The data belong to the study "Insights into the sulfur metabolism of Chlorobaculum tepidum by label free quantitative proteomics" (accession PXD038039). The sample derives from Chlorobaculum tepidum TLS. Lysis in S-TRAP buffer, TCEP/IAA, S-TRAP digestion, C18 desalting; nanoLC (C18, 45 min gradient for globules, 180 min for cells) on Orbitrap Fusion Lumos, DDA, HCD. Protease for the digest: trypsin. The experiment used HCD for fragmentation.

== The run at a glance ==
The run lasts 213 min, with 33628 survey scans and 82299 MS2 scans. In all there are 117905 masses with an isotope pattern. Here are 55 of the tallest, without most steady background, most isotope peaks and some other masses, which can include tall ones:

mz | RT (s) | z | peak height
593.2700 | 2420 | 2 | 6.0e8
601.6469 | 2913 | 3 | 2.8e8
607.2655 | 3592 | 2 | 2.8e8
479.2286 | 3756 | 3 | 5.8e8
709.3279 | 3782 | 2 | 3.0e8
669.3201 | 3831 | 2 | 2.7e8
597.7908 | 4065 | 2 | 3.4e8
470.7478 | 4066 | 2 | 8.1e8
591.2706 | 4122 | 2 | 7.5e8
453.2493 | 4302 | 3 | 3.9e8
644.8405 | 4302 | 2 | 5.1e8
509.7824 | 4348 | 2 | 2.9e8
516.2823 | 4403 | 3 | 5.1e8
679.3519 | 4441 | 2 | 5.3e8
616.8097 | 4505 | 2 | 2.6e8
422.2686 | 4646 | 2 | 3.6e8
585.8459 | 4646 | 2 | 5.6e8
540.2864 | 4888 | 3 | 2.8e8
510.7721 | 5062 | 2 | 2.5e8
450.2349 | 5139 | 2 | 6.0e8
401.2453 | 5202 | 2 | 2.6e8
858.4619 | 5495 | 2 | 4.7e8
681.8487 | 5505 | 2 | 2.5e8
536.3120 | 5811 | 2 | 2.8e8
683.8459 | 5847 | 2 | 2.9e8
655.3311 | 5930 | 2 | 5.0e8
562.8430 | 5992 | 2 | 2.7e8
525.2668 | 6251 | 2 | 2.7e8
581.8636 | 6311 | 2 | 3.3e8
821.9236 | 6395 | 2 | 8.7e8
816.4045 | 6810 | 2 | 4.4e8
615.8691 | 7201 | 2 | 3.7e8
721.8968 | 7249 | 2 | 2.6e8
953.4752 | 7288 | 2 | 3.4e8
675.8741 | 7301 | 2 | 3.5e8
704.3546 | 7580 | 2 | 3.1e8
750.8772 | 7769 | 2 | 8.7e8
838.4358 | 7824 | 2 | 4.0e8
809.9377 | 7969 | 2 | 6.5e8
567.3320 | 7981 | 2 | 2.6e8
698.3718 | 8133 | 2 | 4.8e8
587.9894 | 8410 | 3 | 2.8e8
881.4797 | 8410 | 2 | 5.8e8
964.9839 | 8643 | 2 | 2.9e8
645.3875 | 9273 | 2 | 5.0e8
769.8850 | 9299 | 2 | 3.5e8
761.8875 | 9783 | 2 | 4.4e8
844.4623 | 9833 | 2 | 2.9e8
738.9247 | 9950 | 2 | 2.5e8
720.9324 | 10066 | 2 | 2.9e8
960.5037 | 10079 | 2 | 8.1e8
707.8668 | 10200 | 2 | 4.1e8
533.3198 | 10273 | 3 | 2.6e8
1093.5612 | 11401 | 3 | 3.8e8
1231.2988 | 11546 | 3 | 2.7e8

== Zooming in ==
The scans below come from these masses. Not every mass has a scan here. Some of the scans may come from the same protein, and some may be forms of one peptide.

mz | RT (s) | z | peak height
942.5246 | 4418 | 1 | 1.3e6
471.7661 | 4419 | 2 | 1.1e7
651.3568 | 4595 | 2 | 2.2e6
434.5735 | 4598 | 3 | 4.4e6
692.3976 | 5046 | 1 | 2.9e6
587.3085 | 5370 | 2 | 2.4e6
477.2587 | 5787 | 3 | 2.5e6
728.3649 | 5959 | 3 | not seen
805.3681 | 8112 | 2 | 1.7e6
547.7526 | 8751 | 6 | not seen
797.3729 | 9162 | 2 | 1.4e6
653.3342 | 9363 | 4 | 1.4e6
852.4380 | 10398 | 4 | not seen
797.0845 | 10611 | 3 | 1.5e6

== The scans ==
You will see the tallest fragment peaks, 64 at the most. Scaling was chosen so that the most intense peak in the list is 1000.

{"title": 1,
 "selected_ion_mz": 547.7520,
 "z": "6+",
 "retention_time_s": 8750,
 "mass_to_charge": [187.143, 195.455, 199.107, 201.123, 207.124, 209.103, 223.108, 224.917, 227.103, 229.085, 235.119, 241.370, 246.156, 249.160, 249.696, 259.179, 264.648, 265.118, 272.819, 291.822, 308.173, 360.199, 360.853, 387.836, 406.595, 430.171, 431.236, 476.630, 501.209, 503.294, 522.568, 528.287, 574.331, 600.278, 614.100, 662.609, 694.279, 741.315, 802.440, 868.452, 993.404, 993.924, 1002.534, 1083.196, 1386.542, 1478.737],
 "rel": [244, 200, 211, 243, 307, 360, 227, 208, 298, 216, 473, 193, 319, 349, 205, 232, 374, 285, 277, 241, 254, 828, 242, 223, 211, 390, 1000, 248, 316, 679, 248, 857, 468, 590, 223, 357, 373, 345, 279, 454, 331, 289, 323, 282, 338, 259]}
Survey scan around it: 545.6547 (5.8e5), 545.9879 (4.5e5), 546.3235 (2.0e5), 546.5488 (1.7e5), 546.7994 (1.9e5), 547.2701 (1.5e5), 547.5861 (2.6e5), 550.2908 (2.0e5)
Top hit: YEHAVPAEEHHDHGNFDPHFWLSPANAR via the M+1 peak (0.90)
Peak assignments:
  246.156 y2
  264.648 y5(2+)
  265.118 a2
  308.173 int(HAV)
  360.199 y3
  430.171 b3
  431.236 y4
  501.209 b4
  528.287 y5
  600.278 b5
  662.609 b17(3+)
  993.404 b17(2+)

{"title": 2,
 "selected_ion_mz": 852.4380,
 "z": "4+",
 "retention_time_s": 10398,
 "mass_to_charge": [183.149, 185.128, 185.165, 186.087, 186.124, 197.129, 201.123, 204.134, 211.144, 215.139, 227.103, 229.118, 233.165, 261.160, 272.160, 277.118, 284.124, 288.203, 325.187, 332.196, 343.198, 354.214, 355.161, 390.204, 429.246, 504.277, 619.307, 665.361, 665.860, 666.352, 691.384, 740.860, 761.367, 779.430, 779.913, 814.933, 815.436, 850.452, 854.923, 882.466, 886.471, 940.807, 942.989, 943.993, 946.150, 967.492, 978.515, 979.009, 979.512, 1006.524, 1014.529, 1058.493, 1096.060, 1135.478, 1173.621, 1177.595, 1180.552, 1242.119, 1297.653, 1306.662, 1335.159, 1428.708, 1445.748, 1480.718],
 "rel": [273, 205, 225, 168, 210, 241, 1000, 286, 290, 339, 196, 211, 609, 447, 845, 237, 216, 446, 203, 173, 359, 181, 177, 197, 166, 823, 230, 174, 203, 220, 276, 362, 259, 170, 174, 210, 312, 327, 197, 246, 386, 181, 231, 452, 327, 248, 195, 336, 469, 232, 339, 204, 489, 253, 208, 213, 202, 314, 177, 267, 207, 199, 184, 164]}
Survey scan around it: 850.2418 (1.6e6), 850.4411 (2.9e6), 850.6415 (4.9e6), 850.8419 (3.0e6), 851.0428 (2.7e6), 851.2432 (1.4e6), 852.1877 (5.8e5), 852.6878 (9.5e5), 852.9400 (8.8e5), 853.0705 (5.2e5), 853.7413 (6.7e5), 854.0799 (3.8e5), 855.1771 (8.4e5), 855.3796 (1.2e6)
Top hit: SLAAIDPAGKEYYAANAAALDRELQ(deam)ALDSEIR (0.70) / SLAAIDPAGKEYYAAN(deam)AAALDRELQALDSEIR (0.15) / something unlisted (0.15)
Same sequence; the site is what is uncertain.
Peak assignments, assuming the first:
  185.128 int(LA)
  186.087 int(AN)
  186.124 int(GK)
  201.123 b2
  229.118 int(ID)
  272.160 b3
  284.124 int(DPA)
  288.203 y2
  325.187 b4-18
  343.198 b4
  354.214 int(PAGK)
  504.277 y4
  619.307 y5
  665.860 y11(2+)
  779.913 y13(2+)
  815.436 y14(2+)
  886.471 y16(2+)
  946.150 y26(3+)
  979.009 y18(2+)
  979.512 y18(2+) iso1
  1014.529 y19(2+)
  1096.060 y20(2+)
  1177.595 y21(2+)
  1242.119 y22(2+)
  1297.653 y23-17(2+)
  1428.708 y12-17
  1445.748 y12

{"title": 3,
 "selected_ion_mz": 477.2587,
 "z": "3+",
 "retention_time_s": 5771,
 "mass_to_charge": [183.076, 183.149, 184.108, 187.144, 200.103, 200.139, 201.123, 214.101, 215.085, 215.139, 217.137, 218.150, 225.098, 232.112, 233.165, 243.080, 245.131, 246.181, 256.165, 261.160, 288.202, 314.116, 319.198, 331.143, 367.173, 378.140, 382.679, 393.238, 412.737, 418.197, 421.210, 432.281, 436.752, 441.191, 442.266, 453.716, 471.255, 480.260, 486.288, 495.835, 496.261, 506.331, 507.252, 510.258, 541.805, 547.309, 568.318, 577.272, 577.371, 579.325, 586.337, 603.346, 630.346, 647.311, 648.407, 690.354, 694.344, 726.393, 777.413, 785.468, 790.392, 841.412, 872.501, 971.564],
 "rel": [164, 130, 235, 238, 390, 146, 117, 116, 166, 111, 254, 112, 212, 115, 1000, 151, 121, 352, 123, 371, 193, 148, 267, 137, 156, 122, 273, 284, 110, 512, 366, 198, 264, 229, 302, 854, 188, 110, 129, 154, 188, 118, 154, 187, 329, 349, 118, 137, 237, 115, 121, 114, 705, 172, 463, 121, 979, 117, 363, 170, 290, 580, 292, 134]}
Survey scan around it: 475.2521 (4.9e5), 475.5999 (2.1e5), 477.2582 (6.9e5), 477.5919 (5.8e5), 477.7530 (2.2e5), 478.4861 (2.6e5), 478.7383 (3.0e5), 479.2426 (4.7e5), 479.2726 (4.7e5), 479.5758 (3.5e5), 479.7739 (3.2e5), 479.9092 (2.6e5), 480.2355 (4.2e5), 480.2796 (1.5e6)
Top hit: QMAQVSHAALFVK (0.99)
Peak assignments:
  232.112 a2
  243.080 b2-17
  246.181 y2
  256.165 int(AAL)
  314.116 b3-17
  331.143 b3
  367.173 int(SHAA)
  382.679 b7-18(2+)
  393.238 y7(2+)
  418.197 b8-18(2+)
  436.752 y8(2+)
  441.191 b4-18
  453.716 b9-18(2+)
  471.255 precursor-18(3+)
  486.288 y9(2+)
  506.331 y4
  510.258 b10-18(2+)
  541.805 y10-17(2+)
  577.371 y5
  648.407 y6
  785.468 y7
  872.501 y8
  971.564 y9

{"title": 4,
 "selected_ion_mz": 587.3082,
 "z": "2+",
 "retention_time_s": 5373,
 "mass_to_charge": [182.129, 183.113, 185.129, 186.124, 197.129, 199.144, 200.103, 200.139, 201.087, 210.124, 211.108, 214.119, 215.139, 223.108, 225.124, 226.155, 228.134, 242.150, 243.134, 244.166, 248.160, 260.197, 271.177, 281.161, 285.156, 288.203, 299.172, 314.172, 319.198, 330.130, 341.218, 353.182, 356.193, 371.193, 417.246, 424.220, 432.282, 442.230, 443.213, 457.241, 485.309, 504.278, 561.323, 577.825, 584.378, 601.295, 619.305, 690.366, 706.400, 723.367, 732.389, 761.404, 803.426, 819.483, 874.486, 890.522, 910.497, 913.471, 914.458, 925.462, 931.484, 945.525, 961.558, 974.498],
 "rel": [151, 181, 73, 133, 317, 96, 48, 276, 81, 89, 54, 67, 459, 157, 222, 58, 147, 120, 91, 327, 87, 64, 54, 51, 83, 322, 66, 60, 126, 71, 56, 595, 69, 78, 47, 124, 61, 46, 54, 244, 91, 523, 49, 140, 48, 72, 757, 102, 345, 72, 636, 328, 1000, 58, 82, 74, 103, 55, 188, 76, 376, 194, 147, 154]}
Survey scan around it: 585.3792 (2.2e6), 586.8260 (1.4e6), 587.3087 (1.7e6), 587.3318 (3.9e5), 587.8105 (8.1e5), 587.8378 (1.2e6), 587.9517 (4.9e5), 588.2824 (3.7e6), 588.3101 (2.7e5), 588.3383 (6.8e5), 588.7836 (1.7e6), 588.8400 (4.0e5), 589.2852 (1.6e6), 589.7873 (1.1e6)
Top hit: ELQALDSEIR (0.99)
Peak assignments:
  185.129 int(AL)
  200.103 int(QA)
  215.139 a2
  225.124 b2-18
  242.150 int(LQ)
  243.134 b2
  271.177 y2-17
  288.203 y2
  353.182 b3-18
  371.193 b3
  417.246 y3
  424.220 b4-18
  442.230 b4
  457.241 y8-18(2+)
  504.278 y4
  601.295 y5-18
  619.305 y5
  732.389 y6
  803.426 y7
  913.471 y8-18
  914.458 y8-17
  931.484 y8
Probably co-isolated: QVALAEEIATK/2 at m/z 586.83, with b2 228.134, y2 248.160, b3 299.172, y3 319.198, y4 432.282, y5 561.323, y6 690.366, y7 761.404, y8 874.486, y9 945.525

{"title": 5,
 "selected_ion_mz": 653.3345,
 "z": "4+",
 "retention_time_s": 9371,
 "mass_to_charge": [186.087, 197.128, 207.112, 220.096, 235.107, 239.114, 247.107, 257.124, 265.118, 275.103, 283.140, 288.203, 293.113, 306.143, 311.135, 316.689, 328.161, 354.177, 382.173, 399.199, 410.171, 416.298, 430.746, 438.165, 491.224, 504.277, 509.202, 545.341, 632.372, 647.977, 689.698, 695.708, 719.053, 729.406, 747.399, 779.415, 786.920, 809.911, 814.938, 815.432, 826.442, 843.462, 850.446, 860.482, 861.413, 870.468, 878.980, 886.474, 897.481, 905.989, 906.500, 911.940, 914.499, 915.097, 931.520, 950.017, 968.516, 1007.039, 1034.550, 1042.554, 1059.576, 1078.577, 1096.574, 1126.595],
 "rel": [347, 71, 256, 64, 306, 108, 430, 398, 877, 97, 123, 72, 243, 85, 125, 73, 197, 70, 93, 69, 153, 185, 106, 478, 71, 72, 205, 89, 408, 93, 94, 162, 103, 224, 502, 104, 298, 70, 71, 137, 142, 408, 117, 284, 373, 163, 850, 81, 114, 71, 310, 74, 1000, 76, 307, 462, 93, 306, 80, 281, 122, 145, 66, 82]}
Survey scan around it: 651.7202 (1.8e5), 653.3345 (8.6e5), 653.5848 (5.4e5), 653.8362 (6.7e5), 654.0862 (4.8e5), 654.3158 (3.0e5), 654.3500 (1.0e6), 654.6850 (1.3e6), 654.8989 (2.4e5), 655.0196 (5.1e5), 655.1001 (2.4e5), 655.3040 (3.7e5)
Top hit: EYYAANAAALDRELQALDSEIRK (0.99)
Peak assignments:
  186.087 int(AN)
  207.112 int(YA-28)
  235.107 int(YA)
  257.124 int(AAN)
  265.118 a2
  275.103 b2-18
  293.113 b2
  306.143 int(YAA)
  316.689 y5(2+)
  328.161 int(AANA)
  416.298 y3
  430.746 y7(2+)
  438.165 b3-18
  509.202 b4-18
  545.341 y4
  632.372 y5
  719.053 y20(3+)
  729.406 y12(2+)
  747.399 y6
  786.920 y13(2+)
  843.462 y14(2+)
  860.482 y7
  870.468 y15-17(2+)
  878.980 y15(2+)
  905.989 y16-17(2+)
  914.499 y16(2+)
  931.520 y8
  950.017 y17(2+)
  1007.039 y18(2+)
  1042.554 y19(2+)
  1059.576 y9

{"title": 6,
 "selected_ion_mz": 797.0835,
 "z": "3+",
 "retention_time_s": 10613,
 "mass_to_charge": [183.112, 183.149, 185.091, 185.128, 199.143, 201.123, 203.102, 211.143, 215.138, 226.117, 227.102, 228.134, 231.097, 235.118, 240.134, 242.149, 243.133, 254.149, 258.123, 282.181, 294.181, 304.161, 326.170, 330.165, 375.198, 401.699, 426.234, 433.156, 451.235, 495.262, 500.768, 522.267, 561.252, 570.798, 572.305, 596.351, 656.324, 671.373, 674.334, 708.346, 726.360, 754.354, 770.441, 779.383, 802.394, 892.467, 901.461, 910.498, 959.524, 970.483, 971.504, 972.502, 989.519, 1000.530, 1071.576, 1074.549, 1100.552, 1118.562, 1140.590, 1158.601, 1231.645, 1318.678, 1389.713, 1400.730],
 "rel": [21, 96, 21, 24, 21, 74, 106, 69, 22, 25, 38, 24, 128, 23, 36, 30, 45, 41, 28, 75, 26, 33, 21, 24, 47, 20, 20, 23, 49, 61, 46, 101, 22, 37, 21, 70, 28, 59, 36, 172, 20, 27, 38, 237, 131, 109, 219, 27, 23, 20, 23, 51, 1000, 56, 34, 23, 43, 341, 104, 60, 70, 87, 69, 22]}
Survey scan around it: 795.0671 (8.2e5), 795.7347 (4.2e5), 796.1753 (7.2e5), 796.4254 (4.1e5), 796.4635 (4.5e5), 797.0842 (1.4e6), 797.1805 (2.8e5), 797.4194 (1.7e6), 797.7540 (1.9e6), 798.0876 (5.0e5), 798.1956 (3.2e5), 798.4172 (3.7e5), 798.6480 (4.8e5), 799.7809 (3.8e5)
Top hit: TESDKLQVVASIEPLAWFAER (0.99)
Peak assignments:
  183.112 int(SI-18)
  183.149 int(PL-28)
  185.128 int(LA)
  199.143 int(VV)
  201.123 int(SI)
  203.102 a2
  211.143 int(PL)
  215.138 int(IE-28)
  227.102 int(EP)
  228.134 int(QV)
  231.097 b2
  242.149 int(LQ)
  243.133 int(IE)
  258.123 int(AW)
  282.181 int(PLA)
  304.161 y2
  330.165 int(SIE)
  375.198 y3
  401.699 b7(2+)
  433.156 b4
  451.235 b8(2+)
  495.262 y8(2+)
  500.768 b9(2+)
  522.267 y4
  561.252 b5
  570.798 b11-18(2+)
  656.324 b6-18
  674.334 b6
  708.346 y5
  779.383 y6
  802.394 b7
  892.467 y7
  901.461 b8
  971.504 y8-18
  972.502 y8-17
  989.519 y8
  1000.530 b9
  1071.576 b10
  1100.552 y9-18
  1118.562 y9
  1140.590 b11-18
  1158.601 b11
  1231.645 y10
  1318.678 y11
  1389.713 y12
  1400.730 b13

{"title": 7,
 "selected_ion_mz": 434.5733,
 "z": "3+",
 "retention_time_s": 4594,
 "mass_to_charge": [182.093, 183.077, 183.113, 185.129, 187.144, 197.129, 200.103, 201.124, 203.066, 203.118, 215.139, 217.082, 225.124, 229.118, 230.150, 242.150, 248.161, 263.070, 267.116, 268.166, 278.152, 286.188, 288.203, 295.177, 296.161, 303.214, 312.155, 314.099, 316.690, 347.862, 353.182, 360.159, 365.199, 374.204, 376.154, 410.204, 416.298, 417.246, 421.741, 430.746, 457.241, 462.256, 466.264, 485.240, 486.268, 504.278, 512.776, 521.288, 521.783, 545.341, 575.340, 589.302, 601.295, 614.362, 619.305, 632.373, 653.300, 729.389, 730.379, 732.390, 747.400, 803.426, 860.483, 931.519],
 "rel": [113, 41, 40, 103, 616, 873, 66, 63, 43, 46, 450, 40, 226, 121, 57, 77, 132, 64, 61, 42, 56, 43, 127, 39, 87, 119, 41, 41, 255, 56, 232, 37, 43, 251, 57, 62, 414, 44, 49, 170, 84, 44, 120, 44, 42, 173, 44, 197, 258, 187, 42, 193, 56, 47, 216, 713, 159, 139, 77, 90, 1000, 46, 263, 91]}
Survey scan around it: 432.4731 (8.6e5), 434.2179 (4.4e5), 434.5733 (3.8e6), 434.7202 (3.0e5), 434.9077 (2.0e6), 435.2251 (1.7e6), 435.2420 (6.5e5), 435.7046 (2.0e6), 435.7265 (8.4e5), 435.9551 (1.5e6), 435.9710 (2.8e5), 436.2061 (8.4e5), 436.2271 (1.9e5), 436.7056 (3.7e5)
Compared with scan 4, this peptide measures about 128.10 Da heavier. Shifted by that mass: scan 4's y2 to 416.298 (y3 here), y3 to 545.341 (y4 here), y4 to 632.373 (y5 here), y5 to 747.400 (y6 here), y6 to 860.483 (y7 here).
Top hit: ELQALDSEIRK (0.99)
Peak assignments:
  185.129 int(AL)
  200.103 int(QA)
  201.124 int(LD-28)
  203.066 int(DS)
  215.139 a2
  217.082 int(SE)
  225.124 b2-18
  229.118 int(LD)
  242.150 int(LQ)
  286.188 y2-17
  303.214 y2
  316.690 y5(2+)
  353.182 b3-18
  365.199 y6-18(2+)
  374.204 y6(2+)
  416.298 y3
  421.741 y7-18(2+)
  430.746 y7(2+)
  466.264 y8(2+)
  486.268 int(SEIR)
  521.288 y9-18(2+)
  521.783 y9-17(2+)
  545.341 y4
  614.362 y5-18
  632.373 y5
  729.389 y6-18
  730.379 y6-17
  747.400 y6
  860.483 y7
  931.519 y8

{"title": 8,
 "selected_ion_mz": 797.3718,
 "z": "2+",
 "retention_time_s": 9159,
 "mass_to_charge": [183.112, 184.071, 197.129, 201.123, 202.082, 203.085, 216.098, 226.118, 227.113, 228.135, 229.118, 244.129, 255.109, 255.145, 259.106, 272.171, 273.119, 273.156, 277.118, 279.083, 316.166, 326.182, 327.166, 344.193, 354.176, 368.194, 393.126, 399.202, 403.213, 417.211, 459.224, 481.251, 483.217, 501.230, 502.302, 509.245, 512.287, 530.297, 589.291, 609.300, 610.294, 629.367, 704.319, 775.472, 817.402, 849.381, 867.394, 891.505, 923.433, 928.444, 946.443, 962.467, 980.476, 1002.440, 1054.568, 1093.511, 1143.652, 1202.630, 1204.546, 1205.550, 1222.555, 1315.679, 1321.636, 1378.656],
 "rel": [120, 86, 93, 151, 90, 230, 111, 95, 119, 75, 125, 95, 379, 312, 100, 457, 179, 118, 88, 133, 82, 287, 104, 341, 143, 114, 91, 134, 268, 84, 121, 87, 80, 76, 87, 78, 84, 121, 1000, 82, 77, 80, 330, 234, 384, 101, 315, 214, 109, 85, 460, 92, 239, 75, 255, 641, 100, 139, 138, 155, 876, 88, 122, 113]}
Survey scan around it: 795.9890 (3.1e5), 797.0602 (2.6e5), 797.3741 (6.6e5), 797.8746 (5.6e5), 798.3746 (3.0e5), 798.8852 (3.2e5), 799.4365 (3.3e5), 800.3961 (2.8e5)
Top hit: AGSGVEFELDWMPR (0.99)
Peak assignments:
  184.071 int(GSG-18)
  201.123 int(VE-28)
  202.082 int(GSG)
  216.098 b3
  226.118 int(SGV-18)
  229.118 int(VE)
  244.129 int(SGV)
  255.109 b4-18
  255.145 y2-17
  259.106 int(EF-18)
  272.171 y2
  273.119 b4
  277.118 int(EF)
  354.176 b5-18
  403.213 y3
  483.217 b6-18
  501.230 b6
  589.291 y4
  704.319 y5
  817.402 y6
  946.443 y7
  1093.511 y8
  1204.546 y9-18
  1205.550 y9-18 iso1
  1222.555 y9
  1321.636 y10
  1378.656 y11

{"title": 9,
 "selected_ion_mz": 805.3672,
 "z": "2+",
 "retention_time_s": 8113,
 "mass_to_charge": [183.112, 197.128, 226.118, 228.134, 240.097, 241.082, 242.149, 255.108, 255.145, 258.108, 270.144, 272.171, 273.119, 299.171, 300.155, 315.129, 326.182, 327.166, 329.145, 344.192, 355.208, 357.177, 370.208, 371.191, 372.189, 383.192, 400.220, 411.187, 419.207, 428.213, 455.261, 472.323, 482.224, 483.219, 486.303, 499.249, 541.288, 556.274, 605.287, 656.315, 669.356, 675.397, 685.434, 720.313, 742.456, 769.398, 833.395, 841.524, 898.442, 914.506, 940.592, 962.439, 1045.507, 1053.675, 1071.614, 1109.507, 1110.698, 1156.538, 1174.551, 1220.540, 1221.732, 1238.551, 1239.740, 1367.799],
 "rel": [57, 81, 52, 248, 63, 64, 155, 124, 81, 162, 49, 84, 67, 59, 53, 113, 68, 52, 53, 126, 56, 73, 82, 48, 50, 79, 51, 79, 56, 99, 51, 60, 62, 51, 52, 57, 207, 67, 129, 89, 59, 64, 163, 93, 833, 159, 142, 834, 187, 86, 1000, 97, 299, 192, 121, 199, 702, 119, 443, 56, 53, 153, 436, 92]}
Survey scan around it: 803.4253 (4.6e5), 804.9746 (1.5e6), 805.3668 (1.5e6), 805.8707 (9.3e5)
Against scan 8, this peptide measures about 15.99 Da heavier. Recurring here: scan 8's b4 and y2. Moved by the same mass: that scan's y3 to 419.207, y4 to 605.287, y5 to 720.313, y6 to 833.395, y7 to 962.439.
Top hit: AGSGVEFELDWM(ox)PR (0.90)
Peak assignments:
  255.108 b4-18
  255.145 y2-17
  272.171 y2
  273.119 b4
  344.192 a5
  355.208 y3-64
  372.189 b5
  419.207 y3
  483.219 b6-18
  541.288 y4-64
  605.287 y4
  656.315 y5-64
  720.313 y5
  769.398 y6-64
  833.395 y6
  898.442 y7-64
  962.439 y7
  1045.507 y8-64
  1109.507 y8
  1174.551 y9-64
  1220.540 y9-18
  1238.551 y9

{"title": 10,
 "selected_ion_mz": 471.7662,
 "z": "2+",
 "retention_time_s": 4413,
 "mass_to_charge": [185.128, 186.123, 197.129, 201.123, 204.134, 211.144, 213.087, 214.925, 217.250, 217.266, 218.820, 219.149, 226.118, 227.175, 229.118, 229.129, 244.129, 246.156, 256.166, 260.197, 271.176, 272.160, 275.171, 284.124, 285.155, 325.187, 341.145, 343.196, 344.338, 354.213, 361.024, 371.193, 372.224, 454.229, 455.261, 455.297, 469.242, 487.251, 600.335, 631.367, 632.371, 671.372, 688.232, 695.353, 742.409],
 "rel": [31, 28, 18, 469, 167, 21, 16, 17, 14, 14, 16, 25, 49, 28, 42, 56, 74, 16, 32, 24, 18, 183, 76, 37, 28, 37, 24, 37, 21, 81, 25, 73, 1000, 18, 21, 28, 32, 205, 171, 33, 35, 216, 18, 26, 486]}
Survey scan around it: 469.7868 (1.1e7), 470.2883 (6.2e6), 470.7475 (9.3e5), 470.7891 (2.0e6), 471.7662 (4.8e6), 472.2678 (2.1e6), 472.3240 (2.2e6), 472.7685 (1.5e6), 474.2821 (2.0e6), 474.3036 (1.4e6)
Top hit: SLAAIDPAGK (0.99)
Peak assignments:
  185.128 int(LA)
  186.123 y2-18
  201.123 b2
  204.134 y2
  213.087 int(DP)
  226.118 int(PAG)
  229.118 int(ID)
  244.129 y5(2+)
  256.166 int(LAA)
  272.160 b3
  275.171 y3
  284.124 int(DPA)
  325.187 b4-18
  341.145 int(DPAG)
  343.196 b4
  354.213 y4-18
  371.193 int(AAID)
  372.224 y4
  469.242 y5-18
  487.251 y5
  600.335 y6
  671.372 y7
  742.409 y8

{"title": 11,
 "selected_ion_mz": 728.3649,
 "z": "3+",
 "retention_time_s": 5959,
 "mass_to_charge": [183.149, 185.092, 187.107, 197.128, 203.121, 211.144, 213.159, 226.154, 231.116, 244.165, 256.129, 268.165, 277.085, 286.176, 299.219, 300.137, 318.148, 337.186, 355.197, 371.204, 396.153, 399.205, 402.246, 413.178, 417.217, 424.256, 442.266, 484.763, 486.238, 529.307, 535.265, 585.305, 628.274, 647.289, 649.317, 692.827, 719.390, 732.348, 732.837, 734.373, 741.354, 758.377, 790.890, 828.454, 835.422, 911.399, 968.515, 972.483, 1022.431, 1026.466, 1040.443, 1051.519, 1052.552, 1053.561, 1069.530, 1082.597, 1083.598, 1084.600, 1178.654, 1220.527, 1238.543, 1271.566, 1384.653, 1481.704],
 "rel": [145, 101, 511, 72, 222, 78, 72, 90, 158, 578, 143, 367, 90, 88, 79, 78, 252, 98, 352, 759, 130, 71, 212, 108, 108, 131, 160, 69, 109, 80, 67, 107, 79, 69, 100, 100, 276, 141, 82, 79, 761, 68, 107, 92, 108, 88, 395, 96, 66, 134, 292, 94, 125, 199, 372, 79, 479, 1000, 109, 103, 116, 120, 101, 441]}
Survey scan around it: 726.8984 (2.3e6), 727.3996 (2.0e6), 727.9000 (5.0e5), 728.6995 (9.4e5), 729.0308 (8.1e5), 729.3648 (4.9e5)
Top hit: VSVSVMVPSGGNPHTYEPTPK (0.99)
Peak assignments:
  185.092 int(PS)
  187.107 b2
  197.128 int(VP)
  203.121 int(VM-28)
  226.154 y2-18
  231.116 int(VM)
  244.165 y2
  268.165 b3-18
  286.176 b3
  300.137 int(SVM-18)
  318.148 int(SVM)
  355.197 b4-18
  413.178 int(PSGGN)
  417.217 int(VSVM)
  424.256 y4-18
  442.266 y4
  535.265 y9(2+)
  585.305 b6-18
  628.274 int(PHTYE)
  649.317 y12(2+)
  692.827 y13(2+)
  732.348 y14-18(2+)
  732.837 y14-17(2+)
  734.373 y6
  741.354 y14(2+)
  790.890 y15(2+)
  835.422 y7
  972.483 y8
  1051.519 y9-18
  1069.530 y9
  1384.653 y13
  1481.704 y14

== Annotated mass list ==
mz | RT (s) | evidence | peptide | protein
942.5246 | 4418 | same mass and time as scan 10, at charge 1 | SLAAIDPAGK | Adhesion protein, putative (Q8KAQ0)
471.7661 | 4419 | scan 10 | SLAAIDPAGK | Adhesion protein, putative (Q8KAQ0)
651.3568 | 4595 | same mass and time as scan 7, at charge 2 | ELQALDSEIRK | Adhesion protein, putative (Q8KAQ0)
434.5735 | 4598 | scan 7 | ELQALDSEIRK | Adhesion protein, putative (Q8KAQ0)
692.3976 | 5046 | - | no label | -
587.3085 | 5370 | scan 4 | ELQALDSEIR | Adhesion protein, putative (Q8KAQ0)
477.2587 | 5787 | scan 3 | QMAQVSHAALFVK | Adhesion protein, putative (Q8KAQ0)
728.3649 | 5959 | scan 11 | VSVSVMVPSGGNPHTYEPTPK | Adhesion protein, putative (Q8KAQ0)
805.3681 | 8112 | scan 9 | AGSGVEFELDWM(ox)PR | Adhesion protein, putative (Q8KAQ0)
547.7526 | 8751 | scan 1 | YEHAVPAEEHHDHGNFDPHFWLSPANAR via the M+1 peak | Adhesion protein, putative (Q8KAQ0)
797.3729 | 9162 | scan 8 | AGSGVEFELDWMPR | Adhesion protein, putative (Q8KAQ0)
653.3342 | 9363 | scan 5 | EYYAANAAALDRELQALDSEIRK | Adhesion protein, putative (Q8KAQ0)
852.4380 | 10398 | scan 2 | SLAAIDPAGKEYYAANAAALDRELQ(deam)ALDSEIR (site uncertain) | Adhesion protein, putative (Q8KAQ0)
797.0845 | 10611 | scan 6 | TESDKLQVVASIEPLAWFAER | Adhesion protein, putative (Q8KAQ0)

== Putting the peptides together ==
- Scans 1, 2, 3, 4, 5, 6, 7, 8, 9, 10 and 11: 10 peptides of Adhesion protein, putative (CT2106, Q8KAQ0). These scans cover residues 70-90, 96-143, 170-197 and 206-238 of its 344 residues.